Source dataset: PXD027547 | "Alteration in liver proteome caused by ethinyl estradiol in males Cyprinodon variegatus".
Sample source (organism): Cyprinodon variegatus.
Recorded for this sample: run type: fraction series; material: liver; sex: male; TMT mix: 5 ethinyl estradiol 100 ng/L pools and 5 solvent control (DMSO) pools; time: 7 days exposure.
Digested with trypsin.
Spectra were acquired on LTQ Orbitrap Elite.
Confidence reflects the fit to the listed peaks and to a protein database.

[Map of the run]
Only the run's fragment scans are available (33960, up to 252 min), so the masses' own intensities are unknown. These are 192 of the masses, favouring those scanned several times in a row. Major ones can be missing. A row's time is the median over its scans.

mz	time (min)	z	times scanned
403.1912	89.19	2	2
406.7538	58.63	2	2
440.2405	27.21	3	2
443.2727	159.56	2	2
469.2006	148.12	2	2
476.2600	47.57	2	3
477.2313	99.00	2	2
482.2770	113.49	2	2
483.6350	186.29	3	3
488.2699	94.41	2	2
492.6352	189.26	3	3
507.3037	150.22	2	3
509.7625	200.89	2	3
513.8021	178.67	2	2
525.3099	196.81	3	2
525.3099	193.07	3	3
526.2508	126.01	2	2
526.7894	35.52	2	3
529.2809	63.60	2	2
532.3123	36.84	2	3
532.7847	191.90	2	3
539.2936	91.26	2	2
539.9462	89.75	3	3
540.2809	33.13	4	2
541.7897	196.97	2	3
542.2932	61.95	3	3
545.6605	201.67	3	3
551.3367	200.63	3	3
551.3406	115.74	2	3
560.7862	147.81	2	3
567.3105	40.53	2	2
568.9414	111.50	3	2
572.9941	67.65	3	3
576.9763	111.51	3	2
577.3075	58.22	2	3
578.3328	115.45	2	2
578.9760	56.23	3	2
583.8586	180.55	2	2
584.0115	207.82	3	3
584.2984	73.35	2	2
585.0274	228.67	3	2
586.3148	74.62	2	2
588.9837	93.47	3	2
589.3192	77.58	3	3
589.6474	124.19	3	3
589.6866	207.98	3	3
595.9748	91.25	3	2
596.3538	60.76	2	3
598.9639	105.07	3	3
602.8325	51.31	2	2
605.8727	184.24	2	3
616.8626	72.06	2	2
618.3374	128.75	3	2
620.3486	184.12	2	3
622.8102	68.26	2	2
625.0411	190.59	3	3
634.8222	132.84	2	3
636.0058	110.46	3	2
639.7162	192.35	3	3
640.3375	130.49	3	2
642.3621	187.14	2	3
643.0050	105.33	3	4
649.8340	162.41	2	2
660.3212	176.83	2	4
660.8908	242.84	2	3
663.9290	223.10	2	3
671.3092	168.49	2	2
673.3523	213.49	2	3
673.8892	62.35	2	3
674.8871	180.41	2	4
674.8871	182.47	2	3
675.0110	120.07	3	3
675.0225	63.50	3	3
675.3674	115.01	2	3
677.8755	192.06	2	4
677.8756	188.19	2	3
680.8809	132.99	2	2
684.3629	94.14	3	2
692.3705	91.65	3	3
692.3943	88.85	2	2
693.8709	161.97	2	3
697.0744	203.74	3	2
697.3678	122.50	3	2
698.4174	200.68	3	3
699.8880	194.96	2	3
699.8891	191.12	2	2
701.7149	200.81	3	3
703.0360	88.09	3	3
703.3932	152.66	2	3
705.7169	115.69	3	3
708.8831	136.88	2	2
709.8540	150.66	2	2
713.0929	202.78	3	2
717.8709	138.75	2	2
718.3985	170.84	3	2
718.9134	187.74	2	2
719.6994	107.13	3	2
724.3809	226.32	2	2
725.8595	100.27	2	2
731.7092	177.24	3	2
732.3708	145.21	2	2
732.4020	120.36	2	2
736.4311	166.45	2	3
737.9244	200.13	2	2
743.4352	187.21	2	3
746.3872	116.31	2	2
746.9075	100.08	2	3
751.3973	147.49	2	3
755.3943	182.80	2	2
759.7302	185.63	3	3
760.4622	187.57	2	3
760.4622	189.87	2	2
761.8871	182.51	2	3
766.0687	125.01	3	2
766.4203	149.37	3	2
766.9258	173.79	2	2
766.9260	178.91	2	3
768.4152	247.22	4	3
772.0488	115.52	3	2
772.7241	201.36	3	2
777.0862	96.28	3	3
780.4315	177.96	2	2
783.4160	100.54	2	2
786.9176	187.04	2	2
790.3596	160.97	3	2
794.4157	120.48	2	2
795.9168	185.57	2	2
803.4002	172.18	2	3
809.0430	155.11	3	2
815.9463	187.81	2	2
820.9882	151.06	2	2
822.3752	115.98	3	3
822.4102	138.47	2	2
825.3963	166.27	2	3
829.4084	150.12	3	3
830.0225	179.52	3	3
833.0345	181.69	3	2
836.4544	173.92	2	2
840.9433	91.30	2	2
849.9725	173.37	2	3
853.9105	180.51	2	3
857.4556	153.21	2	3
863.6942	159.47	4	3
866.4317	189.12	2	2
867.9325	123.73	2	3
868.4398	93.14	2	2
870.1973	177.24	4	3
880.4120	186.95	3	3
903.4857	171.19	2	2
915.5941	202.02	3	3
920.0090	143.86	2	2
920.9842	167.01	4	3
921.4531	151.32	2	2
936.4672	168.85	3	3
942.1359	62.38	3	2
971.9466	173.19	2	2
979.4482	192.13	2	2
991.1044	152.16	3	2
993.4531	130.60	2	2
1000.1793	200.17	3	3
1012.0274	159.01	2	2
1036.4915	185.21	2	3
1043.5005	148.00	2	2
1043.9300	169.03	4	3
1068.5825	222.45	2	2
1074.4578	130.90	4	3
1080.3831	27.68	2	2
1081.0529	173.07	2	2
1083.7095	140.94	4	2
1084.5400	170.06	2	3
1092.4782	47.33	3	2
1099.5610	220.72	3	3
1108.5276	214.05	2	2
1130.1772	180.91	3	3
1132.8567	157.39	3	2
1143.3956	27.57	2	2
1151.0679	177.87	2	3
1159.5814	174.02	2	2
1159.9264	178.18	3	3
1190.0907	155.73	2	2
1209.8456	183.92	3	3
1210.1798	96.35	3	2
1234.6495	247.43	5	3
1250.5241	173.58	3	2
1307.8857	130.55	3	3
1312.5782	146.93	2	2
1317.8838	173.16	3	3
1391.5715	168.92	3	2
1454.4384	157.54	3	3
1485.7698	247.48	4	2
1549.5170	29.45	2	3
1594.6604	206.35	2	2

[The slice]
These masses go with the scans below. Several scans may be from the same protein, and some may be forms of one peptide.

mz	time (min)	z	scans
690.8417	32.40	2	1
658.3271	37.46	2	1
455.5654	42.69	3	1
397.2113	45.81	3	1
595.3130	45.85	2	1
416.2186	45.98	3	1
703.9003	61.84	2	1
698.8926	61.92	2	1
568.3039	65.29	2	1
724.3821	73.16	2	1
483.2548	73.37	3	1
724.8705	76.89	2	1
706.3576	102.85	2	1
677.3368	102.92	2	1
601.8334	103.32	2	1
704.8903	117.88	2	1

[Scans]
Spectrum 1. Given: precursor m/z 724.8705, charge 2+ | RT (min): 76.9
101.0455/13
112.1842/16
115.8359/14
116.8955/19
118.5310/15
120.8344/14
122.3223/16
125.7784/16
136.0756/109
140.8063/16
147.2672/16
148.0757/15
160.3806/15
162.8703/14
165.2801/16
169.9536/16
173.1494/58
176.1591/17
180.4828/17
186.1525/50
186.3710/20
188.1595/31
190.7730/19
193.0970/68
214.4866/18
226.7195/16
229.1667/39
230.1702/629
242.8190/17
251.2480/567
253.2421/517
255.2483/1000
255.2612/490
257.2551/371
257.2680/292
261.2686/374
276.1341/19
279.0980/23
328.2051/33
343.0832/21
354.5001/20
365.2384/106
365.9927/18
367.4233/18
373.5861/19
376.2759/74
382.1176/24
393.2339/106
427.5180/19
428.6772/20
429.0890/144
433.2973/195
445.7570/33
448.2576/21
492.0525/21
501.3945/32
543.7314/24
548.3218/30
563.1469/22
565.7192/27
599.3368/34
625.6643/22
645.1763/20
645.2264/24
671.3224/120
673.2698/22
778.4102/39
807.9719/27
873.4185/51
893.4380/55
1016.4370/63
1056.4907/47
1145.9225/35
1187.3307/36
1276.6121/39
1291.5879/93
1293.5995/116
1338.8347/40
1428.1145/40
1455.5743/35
Possible peptides:
1) [TMT6plex]-YYDTEN[Deamidated]GK[TMT6plex] - medium
Ions assigned:
| m/z | ion |
|---|---|
| 376.2759 | y1 +K[TMT6plex] |
| 433.2973 | y2 +G |
| 548.3218 | y3 +N[Deamidated] |
| 778.4102 | y5 +TE |
| 893.4380 | y6 +D |
| 1056.4907 | y7 +Y |
| 393.2339 | b1 +[TMT6plex]-Y |
| 671.3224 | b3 +YD |
| 1016.4370 | b6 +TEN[Deamidated] |
| 365.2384 | a1 |
| 136.0756 | imm. Y |
| 230.1702 | whole tag |

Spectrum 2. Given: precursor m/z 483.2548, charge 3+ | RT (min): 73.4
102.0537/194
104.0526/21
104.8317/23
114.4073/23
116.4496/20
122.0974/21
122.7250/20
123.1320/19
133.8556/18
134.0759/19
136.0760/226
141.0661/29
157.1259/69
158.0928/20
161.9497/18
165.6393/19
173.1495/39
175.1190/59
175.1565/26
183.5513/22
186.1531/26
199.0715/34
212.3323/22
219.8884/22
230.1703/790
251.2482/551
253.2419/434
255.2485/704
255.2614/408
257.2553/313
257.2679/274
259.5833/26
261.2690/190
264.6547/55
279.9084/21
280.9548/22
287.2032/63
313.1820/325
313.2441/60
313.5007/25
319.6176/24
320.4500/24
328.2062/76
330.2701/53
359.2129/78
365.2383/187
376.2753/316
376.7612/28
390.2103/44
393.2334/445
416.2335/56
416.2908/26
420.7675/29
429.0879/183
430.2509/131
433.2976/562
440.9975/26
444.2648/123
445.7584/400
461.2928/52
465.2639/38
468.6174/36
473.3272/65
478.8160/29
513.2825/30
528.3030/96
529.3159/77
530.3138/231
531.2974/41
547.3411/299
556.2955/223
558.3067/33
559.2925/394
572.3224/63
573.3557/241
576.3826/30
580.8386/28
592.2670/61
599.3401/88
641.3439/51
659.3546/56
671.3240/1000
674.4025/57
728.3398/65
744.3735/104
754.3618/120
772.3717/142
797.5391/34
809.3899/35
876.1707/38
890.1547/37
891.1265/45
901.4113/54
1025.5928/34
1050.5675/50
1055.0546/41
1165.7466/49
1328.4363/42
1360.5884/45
Possible peptides:
1) [TMT6plex]-YYDTENGK[TMT6plex] - high
Ions assigned:
| m/z | ion |
|---|---|
| 376.2753 | y1 +K[TMT6plex] |
| 433.2976 | y2 +G |
| 547.3411 | y3 +N |
| 393.2334 | b1 +[TMT6plex]-Y |
| 556.2955 | b2 +Y |
| 671.3240 | b3 +D |
| 772.3717 | b4 +T |
| 901.4113 | b5 +E |
| 530.3138 | y3-NH3 |
| 659.3546 | y4-NH3 |
| 754.3618 | b4-H2O |
| 365.2383 | a1 |
| 528.3030 | a2 |
| 744.3735 | a4 |
| 102.0537 | imm. E |
| 136.0760 | imm. Y |
| 230.1703 | whole tag |

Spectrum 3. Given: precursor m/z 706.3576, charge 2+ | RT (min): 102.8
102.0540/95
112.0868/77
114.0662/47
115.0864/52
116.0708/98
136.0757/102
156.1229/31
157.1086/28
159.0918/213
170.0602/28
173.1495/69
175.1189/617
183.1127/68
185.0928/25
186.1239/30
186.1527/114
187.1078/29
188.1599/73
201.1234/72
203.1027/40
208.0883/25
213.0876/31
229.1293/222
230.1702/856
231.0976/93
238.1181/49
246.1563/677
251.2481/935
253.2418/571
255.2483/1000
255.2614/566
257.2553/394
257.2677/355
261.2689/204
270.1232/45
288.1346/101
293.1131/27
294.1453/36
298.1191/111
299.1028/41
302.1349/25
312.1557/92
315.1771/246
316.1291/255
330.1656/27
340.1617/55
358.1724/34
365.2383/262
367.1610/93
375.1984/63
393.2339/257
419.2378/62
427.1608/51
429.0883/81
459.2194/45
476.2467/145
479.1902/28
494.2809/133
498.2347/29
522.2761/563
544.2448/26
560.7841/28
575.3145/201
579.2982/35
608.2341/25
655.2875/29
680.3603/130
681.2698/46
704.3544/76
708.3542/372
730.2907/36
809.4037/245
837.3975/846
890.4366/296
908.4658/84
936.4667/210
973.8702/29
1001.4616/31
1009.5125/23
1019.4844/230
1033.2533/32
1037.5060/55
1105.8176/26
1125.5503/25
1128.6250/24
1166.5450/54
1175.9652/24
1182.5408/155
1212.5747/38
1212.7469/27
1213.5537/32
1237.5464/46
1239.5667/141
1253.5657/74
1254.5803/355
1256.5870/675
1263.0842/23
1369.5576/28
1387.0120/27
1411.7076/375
Possible peptides:
1) [TMT6plex]-YEWEVTEAR - high
Ions assigned:
| m/z | ion |
|---|---|
| 175.1189 | y1 +R |
| 246.1563 | y2 +A |
| 375.1984 | y3 +E |
| 476.2467 | y4 +T |
| 575.3145 | y5 +V |
| 704.3544 | y6 +E |
| 890.4366 | y7 +W |
| 1019.4844 | y8 +E |
| 393.2339 | b1 +[TMT6plex]-Y |
| 522.2761 | b2 +E |
| 708.3542 | b3 +W |
| 837.3975 | b4 +E |
| 936.4667 | b5 +V |
| 1037.5060 | b6 +T |
| 157.1086 | y1-H2O |
| 229.1293 | y2-NH3 |
| 358.1724 | y3-NH3 |
| 459.2194 | y4-NH3 |
| 1001.4616 | y8-H2O |
| 365.2383 | a1 |
| 494.2809 | a2 |
| 680.3603 | a3 |
| 809.4037 | a4 |
| 908.4658 | a5 |
| 1009.5125 | a6 |
| 1411.7076 | parent |
| 302.1349 | internal-TEA |
| 312.1557 | internal-EVT-H2O |
| 330.1656 | internal-EVT |
| 102.0540 | imm. E |
| 112.0868 | imm. R-NH3 |
| 136.0757 | imm. Y |
| 159.0918 | imm. W |
| 230.1702 | whole tag |

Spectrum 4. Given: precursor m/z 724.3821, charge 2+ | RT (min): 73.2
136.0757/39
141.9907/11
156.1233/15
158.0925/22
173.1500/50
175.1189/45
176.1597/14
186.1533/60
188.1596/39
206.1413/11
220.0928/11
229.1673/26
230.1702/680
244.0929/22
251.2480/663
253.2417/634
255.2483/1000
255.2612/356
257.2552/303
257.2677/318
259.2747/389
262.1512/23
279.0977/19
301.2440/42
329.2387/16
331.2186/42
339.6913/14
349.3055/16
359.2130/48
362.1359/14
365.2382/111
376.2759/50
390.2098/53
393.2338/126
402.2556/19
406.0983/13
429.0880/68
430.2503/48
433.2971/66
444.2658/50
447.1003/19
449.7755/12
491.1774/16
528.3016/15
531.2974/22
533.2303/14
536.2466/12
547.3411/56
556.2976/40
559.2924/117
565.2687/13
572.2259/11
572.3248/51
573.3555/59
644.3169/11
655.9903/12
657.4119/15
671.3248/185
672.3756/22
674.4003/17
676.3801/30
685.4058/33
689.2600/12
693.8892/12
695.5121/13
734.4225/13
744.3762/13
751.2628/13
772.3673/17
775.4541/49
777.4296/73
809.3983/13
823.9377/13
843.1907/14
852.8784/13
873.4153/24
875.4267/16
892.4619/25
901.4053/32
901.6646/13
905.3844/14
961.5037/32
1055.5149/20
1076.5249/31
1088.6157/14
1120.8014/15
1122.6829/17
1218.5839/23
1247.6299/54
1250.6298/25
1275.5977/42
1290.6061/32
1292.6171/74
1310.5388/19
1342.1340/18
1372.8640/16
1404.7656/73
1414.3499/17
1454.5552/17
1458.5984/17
The same neutral mass as scan 2, in a different charge state and at about the same time. The peaks in common include scan 2's b1, b2, b3, b4, b5, y1, y2 and y3.
Possible peptides:
1) [TMT6plex]-YYDTENGK[TMT6plex] - fairly high
Ions assigned:
| m/z | ion |
|---|---|
| 376.2759 | y1 +K[TMT6plex] |
| 433.2971 | y2 +G |
| 547.3411 | y3 +N |
| 676.3801 | y4 +E |
| 777.4296 | y5 +T |
| 892.4619 | y6 +D |
| 1055.5149 | y7 +Y |
| 393.2338 | b1 +[TMT6plex]-Y |
| 556.2976 | b2 +Y |
| 671.3248 | b3 +D |
| 772.3673 | b4 +T |
| 901.4053 | b5 +E |
| 875.4267 | y6-NH3 |
| 365.2382 | a1 |
| 528.3016 | a2 |
| 744.3762 | a4 |
| 873.4153 | a5 |
| 136.0757 | imm. Y |
| 230.1702 | whole tag |

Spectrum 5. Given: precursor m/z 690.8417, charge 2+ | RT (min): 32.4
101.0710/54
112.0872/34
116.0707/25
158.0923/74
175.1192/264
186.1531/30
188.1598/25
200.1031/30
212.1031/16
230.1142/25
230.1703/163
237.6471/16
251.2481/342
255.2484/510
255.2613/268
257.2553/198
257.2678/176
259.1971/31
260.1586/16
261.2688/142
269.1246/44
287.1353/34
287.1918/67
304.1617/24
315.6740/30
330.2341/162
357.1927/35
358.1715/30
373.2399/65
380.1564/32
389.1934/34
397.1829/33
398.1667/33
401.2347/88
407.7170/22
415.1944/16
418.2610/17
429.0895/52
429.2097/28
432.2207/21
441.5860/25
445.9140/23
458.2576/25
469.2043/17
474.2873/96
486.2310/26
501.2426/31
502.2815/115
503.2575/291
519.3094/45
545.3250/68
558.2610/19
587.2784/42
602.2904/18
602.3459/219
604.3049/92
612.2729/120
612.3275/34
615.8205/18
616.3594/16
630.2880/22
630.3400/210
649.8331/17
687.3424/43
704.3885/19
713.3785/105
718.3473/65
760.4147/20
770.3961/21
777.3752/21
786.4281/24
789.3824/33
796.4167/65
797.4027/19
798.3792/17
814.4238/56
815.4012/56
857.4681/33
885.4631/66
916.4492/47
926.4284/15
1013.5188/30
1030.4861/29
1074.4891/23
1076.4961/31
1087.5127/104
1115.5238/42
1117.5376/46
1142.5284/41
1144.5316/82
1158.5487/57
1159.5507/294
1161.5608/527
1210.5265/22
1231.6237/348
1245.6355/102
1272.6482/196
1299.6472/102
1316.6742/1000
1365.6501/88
Possible peptides:
1) [TMT6plex]-GNTQM[Oxidation]TAQER - high
Ions assigned:
| m/z | ion |
|---|---|
| 175.1192 | y1 +R |
| 304.1617 | y2 +E |
| 432.2207 | y3 +Q |
| 503.2575 | y4 +A |
| 604.3049 | y5 +T |
| 287.1918 | b1 +[TMT6plex]-G |
| 401.2347 | b2 +N |
| 502.2815 | b3 +T |
| 630.3400 | b4 +Q |
| 777.3752 | b5 +M[Oxidation] |
| 158.0923 | y1-NH3 |
| 287.1353 | y2-NH3 |
| 415.1944 | y3-NH3 |
| 486.2310 | y4-NH3 |
| 587.2784 | y5-NH3 |
| 687.3424 | y6-CH4SO |
| 815.4012 | y7-CH4SO |
| 916.4492 | y8-CH4SO |
| 1030.4861 | y9-CH4SO |
| 612.3275 | b4-H2O |
| 713.3785 | b5-CH4SO |
| 814.4238 | b6-CH4SO |
| 885.4631 | b7-CH4SO |
| 1013.5188 | b8-CH4SO |
| 259.1971 | a1 |
| 373.2399 | a2 |
| 474.2873 | a3 |
| 602.3459 | a4 |
| 101.0710 | imm. Q |
| 112.0872 | imm. R-NH3 |
| 230.1703 | whole tag |

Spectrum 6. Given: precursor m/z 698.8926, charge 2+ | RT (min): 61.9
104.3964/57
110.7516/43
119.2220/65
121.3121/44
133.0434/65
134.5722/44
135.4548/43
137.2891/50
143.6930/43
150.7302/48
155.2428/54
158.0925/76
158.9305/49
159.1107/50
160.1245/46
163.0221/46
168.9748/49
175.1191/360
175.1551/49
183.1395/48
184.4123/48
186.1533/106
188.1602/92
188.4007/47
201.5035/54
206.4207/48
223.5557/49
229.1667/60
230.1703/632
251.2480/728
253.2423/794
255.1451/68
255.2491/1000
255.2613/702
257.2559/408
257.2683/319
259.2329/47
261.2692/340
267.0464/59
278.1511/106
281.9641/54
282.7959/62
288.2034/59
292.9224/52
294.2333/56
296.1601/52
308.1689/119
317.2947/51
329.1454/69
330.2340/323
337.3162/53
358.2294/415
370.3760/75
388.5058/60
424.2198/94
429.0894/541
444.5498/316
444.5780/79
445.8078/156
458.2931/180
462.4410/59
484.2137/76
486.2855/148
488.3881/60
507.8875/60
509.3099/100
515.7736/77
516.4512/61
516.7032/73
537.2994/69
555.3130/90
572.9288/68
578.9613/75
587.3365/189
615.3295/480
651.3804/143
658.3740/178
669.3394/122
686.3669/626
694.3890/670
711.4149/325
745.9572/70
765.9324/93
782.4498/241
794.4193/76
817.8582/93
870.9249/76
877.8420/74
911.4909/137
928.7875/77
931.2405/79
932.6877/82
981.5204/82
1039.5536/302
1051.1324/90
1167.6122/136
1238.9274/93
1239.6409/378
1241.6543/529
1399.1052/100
Possible peptides:
1) [TMT6plex]-QQEAPPTQLR - high
Ions assigned:
| m/z | ion |
|---|---|
| 175.1191 | y1 +R |
| 288.2034 | y2 +L |
| 711.4149 | y6 |
| 782.4498 | y7 +A |
| 911.4909 | y8 +E |
| 1039.5536 | y9 +Q |
| 358.2294 | b1 +[TMT6plex]-Q |
| 486.2855 | b2 +Q |
| 615.3295 | b3 +E |
| 686.3669 | b4 +A |
| 981.5204 | b7 +PPT |
| 158.0925 | y1-NH3 |
| 694.3890 | y6-NH3 |
| 669.3394 | b4-NH3 |
| 330.2340 | a1 |
| 458.2931 | a2 |
| 587.3365 | a3 |
| 658.3740 | a4 |
| 278.1511 | internal-PPT-H2O |
| 296.1601 | internal-PPT |
| 329.1454 | internal-QEA |
| 424.2198 | internal-PPTQ |
| 537.2994 | internal-PPTQL |
| 230.1703 | whole tag |

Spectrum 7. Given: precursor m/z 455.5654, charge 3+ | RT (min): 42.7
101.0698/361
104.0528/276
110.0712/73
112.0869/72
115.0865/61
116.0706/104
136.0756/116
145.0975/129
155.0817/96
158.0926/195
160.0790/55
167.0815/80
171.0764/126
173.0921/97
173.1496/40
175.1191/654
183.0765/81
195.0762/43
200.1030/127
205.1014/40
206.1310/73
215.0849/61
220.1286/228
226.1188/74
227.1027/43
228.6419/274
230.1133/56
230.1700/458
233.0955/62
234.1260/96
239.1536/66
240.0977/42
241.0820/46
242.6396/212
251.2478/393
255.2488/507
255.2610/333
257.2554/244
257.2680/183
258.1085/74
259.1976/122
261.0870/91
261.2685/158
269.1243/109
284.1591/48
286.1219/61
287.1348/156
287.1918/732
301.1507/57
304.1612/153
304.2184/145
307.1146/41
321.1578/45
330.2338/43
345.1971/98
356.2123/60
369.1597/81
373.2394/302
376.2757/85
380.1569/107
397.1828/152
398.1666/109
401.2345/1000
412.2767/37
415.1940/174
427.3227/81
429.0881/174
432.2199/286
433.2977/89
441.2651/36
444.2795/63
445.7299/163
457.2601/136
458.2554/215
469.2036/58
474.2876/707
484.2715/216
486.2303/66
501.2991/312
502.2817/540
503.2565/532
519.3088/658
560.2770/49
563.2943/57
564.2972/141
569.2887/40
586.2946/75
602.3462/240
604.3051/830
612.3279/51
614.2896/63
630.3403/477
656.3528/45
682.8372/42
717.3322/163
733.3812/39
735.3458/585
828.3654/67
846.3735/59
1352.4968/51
Compared with scan 5, the neutral mass is about 15.99 Da lighter. The peaks in common include that scan's b2, b3, b4, y1, y2, y3, y4 and y5.
Possible peptides:
1) [TMT6plex]-GNTQMTAQER - high
Ions assigned:
| m/z | ion |
|---|---|
| 175.1191 | y1 +R |
| 304.1612 | y2 +E |
| 432.2199 | y3 +Q |
| 503.2565 | y4 +A |
| 604.3051 | y5 +T |
| 735.3458 | y6 +M |
| 287.1918 | b1 +[TMT6plex]-G |
| 401.2345 | b2 +N |
| 502.2817 | b3 +T |
| 630.3403 | b4 +Q |
| 158.0926 | y1-NH3 |
| 287.1348 | y2-NH3 |
| 415.1940 | y3-NH3 |
| 486.2303 | y4-NH3 |
| 586.2946 | y5-H2O |
| 717.3322 | y6-H2O |
| 846.3735 | y7-NH3 |
| 484.2715 | b3-H2O |
| 612.3279 | b4-H2O |
| 259.1976 | a1 |
| 373.2394 | a2 |
| 474.2876 | a3 |
| 602.3462 | a4 |
| 145.0975 | internal-TA-CO |
| 155.0817 | internal-TA-H2O |
| 173.0921 | internal-TA |
| 200.1030 | internal-AQ |
| 205.1014 | internal-MT-CO |
| 215.0849 | internal-MT-H2O |
| 230.1133 | internal-TQ |
| 233.0955 | internal-MT |
| 240.0977 | internal-QE-H2O |
| 258.1085 | internal-QE |
| 301.1507 | internal-TAQ |
| 101.0698 | imm. Q |
| 104.0528 | imm. M |
| 112.0869 | imm. R-NH3 |
| 230.1700 | whole tag |

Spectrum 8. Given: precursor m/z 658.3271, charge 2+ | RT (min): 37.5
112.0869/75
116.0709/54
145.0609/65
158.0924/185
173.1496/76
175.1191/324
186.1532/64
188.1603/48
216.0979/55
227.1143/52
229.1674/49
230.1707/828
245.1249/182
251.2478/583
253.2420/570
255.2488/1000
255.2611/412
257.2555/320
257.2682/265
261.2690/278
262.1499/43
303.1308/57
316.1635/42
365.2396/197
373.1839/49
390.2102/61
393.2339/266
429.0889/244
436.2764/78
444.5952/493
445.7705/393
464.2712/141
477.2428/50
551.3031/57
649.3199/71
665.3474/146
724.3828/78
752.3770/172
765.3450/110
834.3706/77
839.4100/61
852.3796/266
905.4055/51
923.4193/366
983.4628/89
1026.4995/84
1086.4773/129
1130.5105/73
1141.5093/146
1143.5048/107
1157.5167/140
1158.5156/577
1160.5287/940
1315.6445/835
Possible peptides:
1) [TMT6plex]-YASGGSSSGASR - high
Ions assigned:
| m/z | ion |
|---|---|
| 175.1191 | y1 +R |
| 262.1499 | y2 +S |
| 390.2102 | y4 +GA |
| 477.2428 | y5 +S |
| 765.3450 | y9 |
| 852.3796 | y10 +S |
| 923.4193 | y11 +A |
| 393.2339 | b1 +[TMT6plex]-Y |
| 464.2712 | b2 +A |
| 551.3031 | b3 +S |
| 665.3474 | b5 +GG |
| 752.3770 | b6 +S |
| 839.4100 | b7 +S |
| 983.4628 | b9 +SG |
| 158.0924 | y1-NH3 |
| 245.1249 | y2-NH3 |
| 316.1635 | y3-NH3 |
| 373.1839 | y4-NH3 |
| 834.3706 | y10-H2O |
| 905.4055 | y11-H2O |
| 365.2396 | a1 |
| 436.2764 | a2 |
| 724.3828 | a6 |
| 649.3199 | parent-H2O 2+ |
| 1315.6445 | parent |
| 216.0979 | internal-ASG |
| 303.1308 | internal-SSGA |
| 112.0869 | imm. R-NH3 |
| 230.1707 | whole tag |

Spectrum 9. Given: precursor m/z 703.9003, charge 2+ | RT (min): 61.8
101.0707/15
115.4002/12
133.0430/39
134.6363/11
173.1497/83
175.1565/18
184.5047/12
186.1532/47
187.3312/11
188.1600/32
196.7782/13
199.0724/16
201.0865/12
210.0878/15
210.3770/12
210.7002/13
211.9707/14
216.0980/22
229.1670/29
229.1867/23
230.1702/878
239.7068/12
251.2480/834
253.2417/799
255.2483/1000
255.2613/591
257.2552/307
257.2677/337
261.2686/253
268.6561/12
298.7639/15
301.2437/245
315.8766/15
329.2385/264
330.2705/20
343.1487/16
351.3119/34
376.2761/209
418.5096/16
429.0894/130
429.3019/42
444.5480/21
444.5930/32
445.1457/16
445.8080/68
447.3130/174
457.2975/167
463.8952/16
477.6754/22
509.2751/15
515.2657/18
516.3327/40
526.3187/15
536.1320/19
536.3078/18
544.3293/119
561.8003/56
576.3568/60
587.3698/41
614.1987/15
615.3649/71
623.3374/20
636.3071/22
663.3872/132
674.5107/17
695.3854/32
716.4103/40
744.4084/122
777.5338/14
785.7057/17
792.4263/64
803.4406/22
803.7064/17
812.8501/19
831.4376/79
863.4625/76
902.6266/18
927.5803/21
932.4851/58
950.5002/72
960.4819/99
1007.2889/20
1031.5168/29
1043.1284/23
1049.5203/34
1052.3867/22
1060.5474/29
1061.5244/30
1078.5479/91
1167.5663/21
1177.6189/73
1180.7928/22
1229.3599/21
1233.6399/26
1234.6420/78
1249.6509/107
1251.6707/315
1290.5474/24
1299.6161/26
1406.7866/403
Possible peptides:
1) [TMT6plex]-VQSAESEAK[TMT6plex] - high
Ions assigned:
| m/z | ion |
|---|---|
| 376.2761 | y1 +K[TMT6plex] |
| 447.3130 | y2 +A |
| 576.3568 | y3 +E |
| 663.3872 | y4 +S |
| 792.4263 | y5 +E |
| 863.4625 | y6 +A |
| 950.5002 | y7 +S |
| 1078.5479 | y8 +Q |
| 329.2385 | b1 +[TMT6plex]-V |
| 457.2975 | b2 +Q |
| 544.3293 | b3 +S |
| 615.3649 | b4 +A |
| 744.4084 | b5 +E |
| 831.4376 | b6 +S |
| 960.4819 | b7 +E |
| 1031.5168 | b8 +A |
| 932.4851 | y7-H2O |
| 1060.5474 | y8-H2O |
| 1061.5244 | y8-NH3 |
| 526.3187 | b3-H2O |
| 301.2437 | a1 |
| 429.3019 | a2 |
| 516.3327 | a3 |
| 587.3698 | a4 |
| 716.4103 | a5 |
| 803.4406 | a6 |
| 695.3854 | parent-NH3 2+ |
| 1406.7866 | parent |
| 101.0707 | imm. Q |
| 230.1702 | whole tag |

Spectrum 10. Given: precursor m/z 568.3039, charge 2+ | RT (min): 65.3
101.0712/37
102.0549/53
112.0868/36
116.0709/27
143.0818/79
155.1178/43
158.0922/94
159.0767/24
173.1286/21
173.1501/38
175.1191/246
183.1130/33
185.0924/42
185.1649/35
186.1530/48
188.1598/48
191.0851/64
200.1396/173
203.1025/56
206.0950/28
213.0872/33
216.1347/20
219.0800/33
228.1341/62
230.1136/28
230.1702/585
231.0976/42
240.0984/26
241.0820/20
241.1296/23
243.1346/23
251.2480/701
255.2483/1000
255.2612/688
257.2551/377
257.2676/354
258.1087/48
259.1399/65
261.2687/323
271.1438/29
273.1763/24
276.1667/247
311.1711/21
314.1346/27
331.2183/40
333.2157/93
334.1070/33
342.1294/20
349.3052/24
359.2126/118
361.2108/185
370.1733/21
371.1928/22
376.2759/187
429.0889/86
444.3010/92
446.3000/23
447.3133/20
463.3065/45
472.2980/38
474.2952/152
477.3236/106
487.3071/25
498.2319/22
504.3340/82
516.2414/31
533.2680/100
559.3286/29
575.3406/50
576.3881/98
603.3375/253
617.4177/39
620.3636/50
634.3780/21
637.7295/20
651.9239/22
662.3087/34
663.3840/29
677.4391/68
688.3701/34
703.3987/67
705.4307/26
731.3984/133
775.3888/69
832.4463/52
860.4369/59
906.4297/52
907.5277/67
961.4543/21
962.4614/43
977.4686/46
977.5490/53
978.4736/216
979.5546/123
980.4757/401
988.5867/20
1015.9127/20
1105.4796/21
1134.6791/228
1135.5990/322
Possible peptides:
1) [TMT6plex]-MLEQETR - high
Ions assigned:
| m/z | ion |
|---|---|
| 175.1191 | y1 +R |
| 276.1667 | y2 +T |
| 533.2680 | y4 +QE |
| 662.3087 | y5 +E |
| 775.3888 | y6 +L |
| 361.2108 | b1 +[TMT6plex]-M |
| 474.2952 | b2 +L |
| 603.3375 | b3 +E |
| 731.3984 | b4 +Q |
| 860.4369 | b5 +E |
| 158.0922 | y1-NH3 |
| 259.1399 | y2-NH3 |
| 516.2414 | y4-NH3 |
| 333.2157 | a1 |
| 446.3000 | a2 |
| 575.3406 | a3 |
| 703.3987 | a4 |
| 832.4463 | a5 |
| 1135.5990 | parent |
| 101.0712 | imm. Q |
| 102.0549 | imm. E |
| 112.0868 | imm. R-NH3 |
| 230.1702 | whole tag |

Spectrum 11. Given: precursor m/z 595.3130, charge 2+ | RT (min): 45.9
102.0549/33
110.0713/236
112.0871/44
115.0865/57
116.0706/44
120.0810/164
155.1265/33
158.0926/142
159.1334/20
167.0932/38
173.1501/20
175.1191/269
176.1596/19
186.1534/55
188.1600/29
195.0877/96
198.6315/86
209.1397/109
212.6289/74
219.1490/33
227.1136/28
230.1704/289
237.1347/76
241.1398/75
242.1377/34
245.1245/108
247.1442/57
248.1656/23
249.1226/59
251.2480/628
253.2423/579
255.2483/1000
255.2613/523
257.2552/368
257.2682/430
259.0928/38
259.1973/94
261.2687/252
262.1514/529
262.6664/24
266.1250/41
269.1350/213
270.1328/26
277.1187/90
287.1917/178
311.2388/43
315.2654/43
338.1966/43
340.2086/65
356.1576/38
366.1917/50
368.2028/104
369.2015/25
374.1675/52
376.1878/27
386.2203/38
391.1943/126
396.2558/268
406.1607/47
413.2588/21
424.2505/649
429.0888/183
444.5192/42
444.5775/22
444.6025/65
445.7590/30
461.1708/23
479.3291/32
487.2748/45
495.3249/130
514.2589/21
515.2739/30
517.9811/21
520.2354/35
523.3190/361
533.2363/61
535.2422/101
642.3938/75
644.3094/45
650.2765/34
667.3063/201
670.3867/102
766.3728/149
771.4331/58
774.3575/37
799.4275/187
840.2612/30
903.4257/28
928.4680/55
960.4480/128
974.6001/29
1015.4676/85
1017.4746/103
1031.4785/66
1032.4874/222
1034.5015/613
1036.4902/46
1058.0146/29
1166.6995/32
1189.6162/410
Possible peptides:
1) [TMT6plex]-GHVFEESR - high
Ions assigned:
| m/z | ion |
|---|---|
| 175.1191 | y1 +R |
| 262.1514 | y2 +S |
| 391.1943 | y3 +E |
| 520.2354 | y4 +E |
| 667.3063 | y5 +F |
| 766.3728 | y6 +V |
| 903.4257 | y7 +H |
| 287.1917 | b1 +[TMT6plex]-G |
| 424.2505 | b2 +H |
| 523.3190 | b3 +V |
| 670.3867 | b4 +F |
| 799.4275 | b5 +E |
| 928.4680 | b6 +E |
| 158.0926 | y1-NH3 |
| 245.1245 | y2-NH3 |
| 374.1675 | y3-NH3 |
| 650.2765 | y5-NH3 |
| 259.1973 | a1 |
| 396.2558 | a2 |
| 495.3249 | a3 |
| 642.3938 | a4 |
| 771.4331 | a5 |
| 1189.6162 | parent |
| 376.1878 | internal-VFE |
| 406.1607 | internal-FEE |
| 102.0549 | imm. E |
| 110.0713 | imm. H |
| 112.0871 | imm. R-NH3 |
| 120.0810 | imm. F |
| 230.1704 | whole tag |

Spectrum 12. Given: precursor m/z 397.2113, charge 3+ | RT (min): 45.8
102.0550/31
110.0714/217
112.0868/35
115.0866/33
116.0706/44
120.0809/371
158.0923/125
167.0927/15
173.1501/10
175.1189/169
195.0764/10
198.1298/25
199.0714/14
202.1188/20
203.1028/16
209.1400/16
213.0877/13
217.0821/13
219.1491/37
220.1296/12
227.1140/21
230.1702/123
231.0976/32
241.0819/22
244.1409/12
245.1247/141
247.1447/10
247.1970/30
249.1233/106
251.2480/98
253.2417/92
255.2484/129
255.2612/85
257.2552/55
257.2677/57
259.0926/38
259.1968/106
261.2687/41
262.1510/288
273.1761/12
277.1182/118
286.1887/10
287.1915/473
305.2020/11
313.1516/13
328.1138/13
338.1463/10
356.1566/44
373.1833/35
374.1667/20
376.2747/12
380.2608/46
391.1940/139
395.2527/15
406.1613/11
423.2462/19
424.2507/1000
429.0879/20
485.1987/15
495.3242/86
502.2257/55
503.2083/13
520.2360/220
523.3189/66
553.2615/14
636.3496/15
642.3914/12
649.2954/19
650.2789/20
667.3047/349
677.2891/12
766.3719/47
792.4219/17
Same neutral mass as scan 11, in a different charge state and at about the same time. Shared peaks include scan 11's b2, b3, y1, y2, y3, y4, y5 and y6.
Possible peptides:
1) [TMT6plex]-GHVFEESR - high
Ions assigned:
| m/z | ion |
|---|---|
| 175.1189 | y1 +R |
| 262.1510 | y2 +S |
| 391.1940 | y3 +E |
| 520.2360 | y4 +E |
| 667.3047 | y5 +F |
| 766.3719 | y6 +V |
| 287.1915 | b1 +[TMT6plex]-G |
| 424.2507 | b2 +H |
| 523.3189 | b3 +V |
| 158.0923 | y1-NH3 |
| 244.1409 | y2-H2O |
| 245.1247 | y2-NH3 |
| 373.1833 | y3-H2O |
| 374.1667 | y3-NH3 |
| 502.2257 | y4-H2O |
| 503.2083 | y4-NH3 |
| 649.2954 | y5-H2O |
| 650.2789 | y5-NH3 |
| 259.1968 | a1 |
| 495.3242 | a3 |
| 199.0714 | internal-ES-H2O |
| 217.0821 | internal-ES |
| 219.1491 | internal-VF-CO |
| 231.0976 | internal-EE-CO |
| 241.0819 | internal-EE-H2O |
| 247.1447 | internal-VF |
| 249.1233 | internal-FE-CO |
| 259.0926 | internal-EE |
| 277.1182 | internal-FE |
| 406.1613 | internal-FEE |
| 102.0550 | imm. E |
| 110.0714 | imm. H |
| 112.0868 | imm. R-NH3 |
| 120.0809 | imm. F |
| 230.1702 | whole tag |

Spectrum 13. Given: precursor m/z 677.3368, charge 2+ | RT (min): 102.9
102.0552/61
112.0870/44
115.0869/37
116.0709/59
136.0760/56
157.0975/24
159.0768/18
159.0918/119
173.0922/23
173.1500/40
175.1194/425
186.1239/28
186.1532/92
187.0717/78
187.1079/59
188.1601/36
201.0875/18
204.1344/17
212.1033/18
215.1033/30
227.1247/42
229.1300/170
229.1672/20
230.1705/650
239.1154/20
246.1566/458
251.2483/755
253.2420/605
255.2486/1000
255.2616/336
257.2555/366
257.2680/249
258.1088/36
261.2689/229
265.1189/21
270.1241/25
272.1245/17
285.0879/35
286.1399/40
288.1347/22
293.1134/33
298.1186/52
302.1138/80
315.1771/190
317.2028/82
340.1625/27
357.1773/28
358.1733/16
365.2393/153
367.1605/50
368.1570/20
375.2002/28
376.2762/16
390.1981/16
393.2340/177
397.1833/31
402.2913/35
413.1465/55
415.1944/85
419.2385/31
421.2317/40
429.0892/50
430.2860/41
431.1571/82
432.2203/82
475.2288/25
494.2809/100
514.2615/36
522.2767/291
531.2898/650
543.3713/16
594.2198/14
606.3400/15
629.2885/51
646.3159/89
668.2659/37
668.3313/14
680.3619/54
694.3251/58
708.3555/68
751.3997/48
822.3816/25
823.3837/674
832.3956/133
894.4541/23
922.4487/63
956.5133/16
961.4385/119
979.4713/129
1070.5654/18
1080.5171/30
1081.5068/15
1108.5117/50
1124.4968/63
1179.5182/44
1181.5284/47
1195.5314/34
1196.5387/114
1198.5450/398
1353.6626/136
Possible peptides:
1) [TMT6plex]-YEWDVGEAR - high
Ions assigned:
| m/z | ion |
|---|---|
| 175.1194 | y1 +R |
| 246.1566 | y2 +A |
| 375.2002 | y3 +E |
| 432.2203 | y4 +G |
| 531.2898 | y5 +V |
| 646.3159 | y6 +D |
| 832.3956 | y7 +W |
| 961.4385 | y8 +E |
| 393.2340 | b1 +[TMT6plex]-Y |
| 522.2767 | b2 +E |
| 708.3555 | b3 +W |
| 823.3837 | b4 +D |
| 922.4487 | b5 +V |
| 979.4713 | b6 +G |
| 1108.5117 | b7 +E |
| 229.1300 | y2-NH3 |
| 358.1733 | y3-NH3 |
| 415.1944 | y4-NH3 |
| 514.2615 | y5-NH3 |
| 629.2885 | y6-NH3 |
| 365.2393 | a1 |
| 494.2809 | a2 |
| 680.3619 | a3 |
| 894.4541 | a5 |
| 1080.5171 | a7 |
| 668.3313 | parent-H2O 2+ |
| 1353.6626 | parent |
| 258.1088 | internal-GEA |
| 272.1245 | internal-DVG |
| 286.1399 | internal-VGE |
| 357.1773 | internal-VGEA |
| 413.1465 | internal-EWD-H2O |
| 431.1571 | internal-EWD |
| 102.0552 | imm. E |
| 112.0870 | imm. R-NH3 |
| 136.0760 | imm. Y |
| 159.0918 | imm. W |
| 230.1705 | whole tag |

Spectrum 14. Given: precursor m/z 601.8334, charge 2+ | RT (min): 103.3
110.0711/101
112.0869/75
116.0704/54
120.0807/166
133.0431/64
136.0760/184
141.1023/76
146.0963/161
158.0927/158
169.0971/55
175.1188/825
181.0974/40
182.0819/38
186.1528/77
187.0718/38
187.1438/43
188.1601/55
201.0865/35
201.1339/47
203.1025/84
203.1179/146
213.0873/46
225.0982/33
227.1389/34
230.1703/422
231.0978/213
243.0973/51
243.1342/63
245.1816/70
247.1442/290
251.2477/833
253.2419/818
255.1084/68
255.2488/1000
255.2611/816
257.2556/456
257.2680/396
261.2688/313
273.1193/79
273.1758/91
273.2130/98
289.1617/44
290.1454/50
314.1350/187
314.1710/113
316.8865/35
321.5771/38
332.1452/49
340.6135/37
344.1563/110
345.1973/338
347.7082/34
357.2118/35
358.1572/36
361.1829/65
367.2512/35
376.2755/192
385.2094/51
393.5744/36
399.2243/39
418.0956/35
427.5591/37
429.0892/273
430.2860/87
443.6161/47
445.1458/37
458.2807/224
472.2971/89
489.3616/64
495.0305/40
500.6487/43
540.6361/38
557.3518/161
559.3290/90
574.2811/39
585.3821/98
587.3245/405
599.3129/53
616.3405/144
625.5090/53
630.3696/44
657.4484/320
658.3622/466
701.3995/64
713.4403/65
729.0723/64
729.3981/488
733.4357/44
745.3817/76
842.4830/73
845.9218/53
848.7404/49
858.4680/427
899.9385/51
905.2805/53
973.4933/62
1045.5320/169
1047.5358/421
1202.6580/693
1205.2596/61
Possible peptides:
1) [TMT6plex]-DLEAALADR - high
Ions assigned:
| m/z | ion |
|---|---|
| 175.1188 | y1 +R |
| 290.1454 | y2 +D |
| 361.1829 | y3 +A |
| 616.3405 | y6 +AAL |
| 745.3817 | y7 +E |
| 858.4680 | y8 +L |
| 345.1973 | b1 +[TMT6plex]-D |
| 458.2807 | b2 +L |
| 587.3245 | b3 +E |
| 658.3622 | b4 +A |
| 729.3981 | b5 +A |
| 842.4830 | b6 +L |
| 158.0927 | y1-NH3 |
| 273.1193 | y2-NH3 |
| 344.1563 | y3-NH3 |
| 599.3129 | y6-NH3 |
| 430.2860 | a2 |
| 559.3290 | a3 |
| 630.3696 | a4 |
| 701.3995 | a5 |
| 1202.6580 | parent |
| 314.1710 | internal-LEA |
| 385.2094 | internal-LEAA |
| 112.0869 | imm. R-NH3 |
| 230.1703 | whole tag |

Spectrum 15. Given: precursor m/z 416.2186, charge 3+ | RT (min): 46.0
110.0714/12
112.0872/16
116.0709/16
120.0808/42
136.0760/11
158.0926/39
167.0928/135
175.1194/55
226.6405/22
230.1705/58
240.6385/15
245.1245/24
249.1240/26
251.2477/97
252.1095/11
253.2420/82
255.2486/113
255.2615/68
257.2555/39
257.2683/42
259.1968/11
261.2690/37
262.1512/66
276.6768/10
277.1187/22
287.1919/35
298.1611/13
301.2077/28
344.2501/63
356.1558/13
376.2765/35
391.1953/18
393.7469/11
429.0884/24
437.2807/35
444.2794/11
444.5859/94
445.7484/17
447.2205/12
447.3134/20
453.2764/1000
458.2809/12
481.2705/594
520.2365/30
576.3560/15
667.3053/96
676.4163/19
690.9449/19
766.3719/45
Compared with scan 12, the neutral mass is about 57.02 Da heavier. Recurring here: that scan's b1, y1, y2, y3, y4, y5 and y6. Moved by the same mass: that scan's b2 to 481.2705.
Possible peptides:
1) [TMT6plex]-GH[Carbamidomethyl]VFEESR - fairly high
Ions assigned:
| m/z | ion |
|---|---|
| 175.1194 | y1 +R |
| 262.1512 | y2 +S |
| 391.1953 | y3 +E |
| 520.2365 | y4 +E |
| 667.3053 | y5 +F |
| 766.3719 | y6 +V |
| 287.1919 | b1 +[TMT6plex]-G |
| 481.2705 | b2 +H[Carbamidomethyl] |
| 158.0926 | y1-NH3 |
| 245.1245 | y2-NH3 |
| 252.1095 | y4-NH3 2+ |
| 259.1968 | a1 |
| 453.2764 | a2 |
| 249.1240 | internal-FE-CO |
| 277.1187 | internal-FE |
| 110.0714 | imm. H |
| 112.0872 | imm. R-NH3 |
| 120.0808 | imm. F |
| 230.1705 | whole tag |

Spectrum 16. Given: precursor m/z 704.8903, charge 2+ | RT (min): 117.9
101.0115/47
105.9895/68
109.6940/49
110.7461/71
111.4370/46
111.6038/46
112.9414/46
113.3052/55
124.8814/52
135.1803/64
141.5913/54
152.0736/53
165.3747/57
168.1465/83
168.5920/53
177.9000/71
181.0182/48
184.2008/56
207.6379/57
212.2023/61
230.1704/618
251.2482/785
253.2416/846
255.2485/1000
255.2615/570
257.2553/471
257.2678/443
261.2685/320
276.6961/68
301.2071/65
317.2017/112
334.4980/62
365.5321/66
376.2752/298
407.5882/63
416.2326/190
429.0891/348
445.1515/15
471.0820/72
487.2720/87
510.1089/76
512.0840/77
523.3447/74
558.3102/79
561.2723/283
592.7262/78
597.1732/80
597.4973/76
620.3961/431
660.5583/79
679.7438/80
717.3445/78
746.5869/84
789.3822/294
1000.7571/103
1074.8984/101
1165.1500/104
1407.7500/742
Possible peptides:
1) [TMT6plex]-SEDLDPFK[TMT6plex] - fairly high
Ions assigned:
| m/z | ion |
|---|---|
| 376.2752 | y1 +K[TMT6plex] |
| 523.3447 | y2 +F |
| 620.3961 | y3 +P |
| 317.2017 | b1 +[TMT6plex]-S |
| 561.2723 | b3 +ED |
| 789.3822 | b5 +LD |
| 230.1704 | whole tag |

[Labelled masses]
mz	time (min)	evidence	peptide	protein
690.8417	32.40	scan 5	[TMT6plex]-GNTQM[Oxidation]TAQER	Eukaryotic translation elongation factor 2 (A0A3Q2CGD0)
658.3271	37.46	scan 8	[TMT6plex]-YASGGSSSGASR	MICOS complex subunit MIC60 (A0A3Q2DCU4)
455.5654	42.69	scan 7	[TMT6plex]-GNTQMTAQER	Eukaryotic translation elongation factor 2 (A0A3Q2CGD0)
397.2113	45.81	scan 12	[TMT6plex]-GHVFEESR	Eukaryotic translation elongation factor 2 (A0A3Q2CGD0)
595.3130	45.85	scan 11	[TMT6plex]-GHVFEESR	Eukaryotic translation elongation factor 2 (A0A3Q2CGD0)
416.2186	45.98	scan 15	[TMT6plex]-GH[Carbamidomethyl]VFEESR	Eukaryotic translation elongation factor 2 (A0A3Q2CGD0)
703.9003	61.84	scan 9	[TMT6plex]-VQSAESEAK[TMT6plex]	MICOS complex subunit MIC60 (A0A3Q2DCU4)
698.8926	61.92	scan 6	[TMT6plex]-QQEAPPTQLR	MICOS complex subunit MIC60 (A0A3Q2DCU4)
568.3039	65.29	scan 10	[TMT6plex]-MLEQETR	MICOS complex subunit MIC60 (A0A3Q2DCU4)
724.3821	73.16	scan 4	[TMT6plex]-YYDTENGK[TMT6plex]	Eukaryotic translation elongation factor 2 (A0A3Q2CGD0)
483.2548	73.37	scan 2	[TMT6plex]-YYDTENGK[TMT6plex]	Eukaryotic translation elongation factor 2 (A0A3Q2CGD0)
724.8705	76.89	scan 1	[TMT6plex]-YYDTEN[Deamidated]GK[TMT6plex] (uncertain)	Eukaryotic translation elongation factor 2 (A0A3Q2CGD0), if the peptide is right
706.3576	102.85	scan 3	[TMT6plex]-YEWEVTEAR	a variant or close relative of Eukaryotic translation elongation factor 2 (A0A3Q2CGD0)
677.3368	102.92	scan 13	[TMT6plex]-YEWDVGEAR	Eukaryotic translation elongation factor 2 (A0A3Q2CGD0)
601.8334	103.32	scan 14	[TMT6plex]-DLEAALADR	MICOS complex subunit MIC60 (A0A3Q2DCU4)
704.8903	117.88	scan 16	[TMT6plex]-SEDLDPFK[TMT6plex]	MICOS complex subunit MIC60 (A0A3Q2DCU4)

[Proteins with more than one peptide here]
- Scans 2, 3, 4, 5, 7, 11, 12, 13 and 15: 5 peptides of Eukaryotic translation elongation factor 2 (A0A3Q2CGD0) or of its close relatives. Scan 1 may belong here too.
- Scans 6, 8, 9, 10, 14 and 16: 6 peptides of MICOS complex subunit MIC60 (A0A3Q2DCU4). These scans cover residues 31-42, 199-207, 268-276, 435-441 and 590-607 of its 674 residues.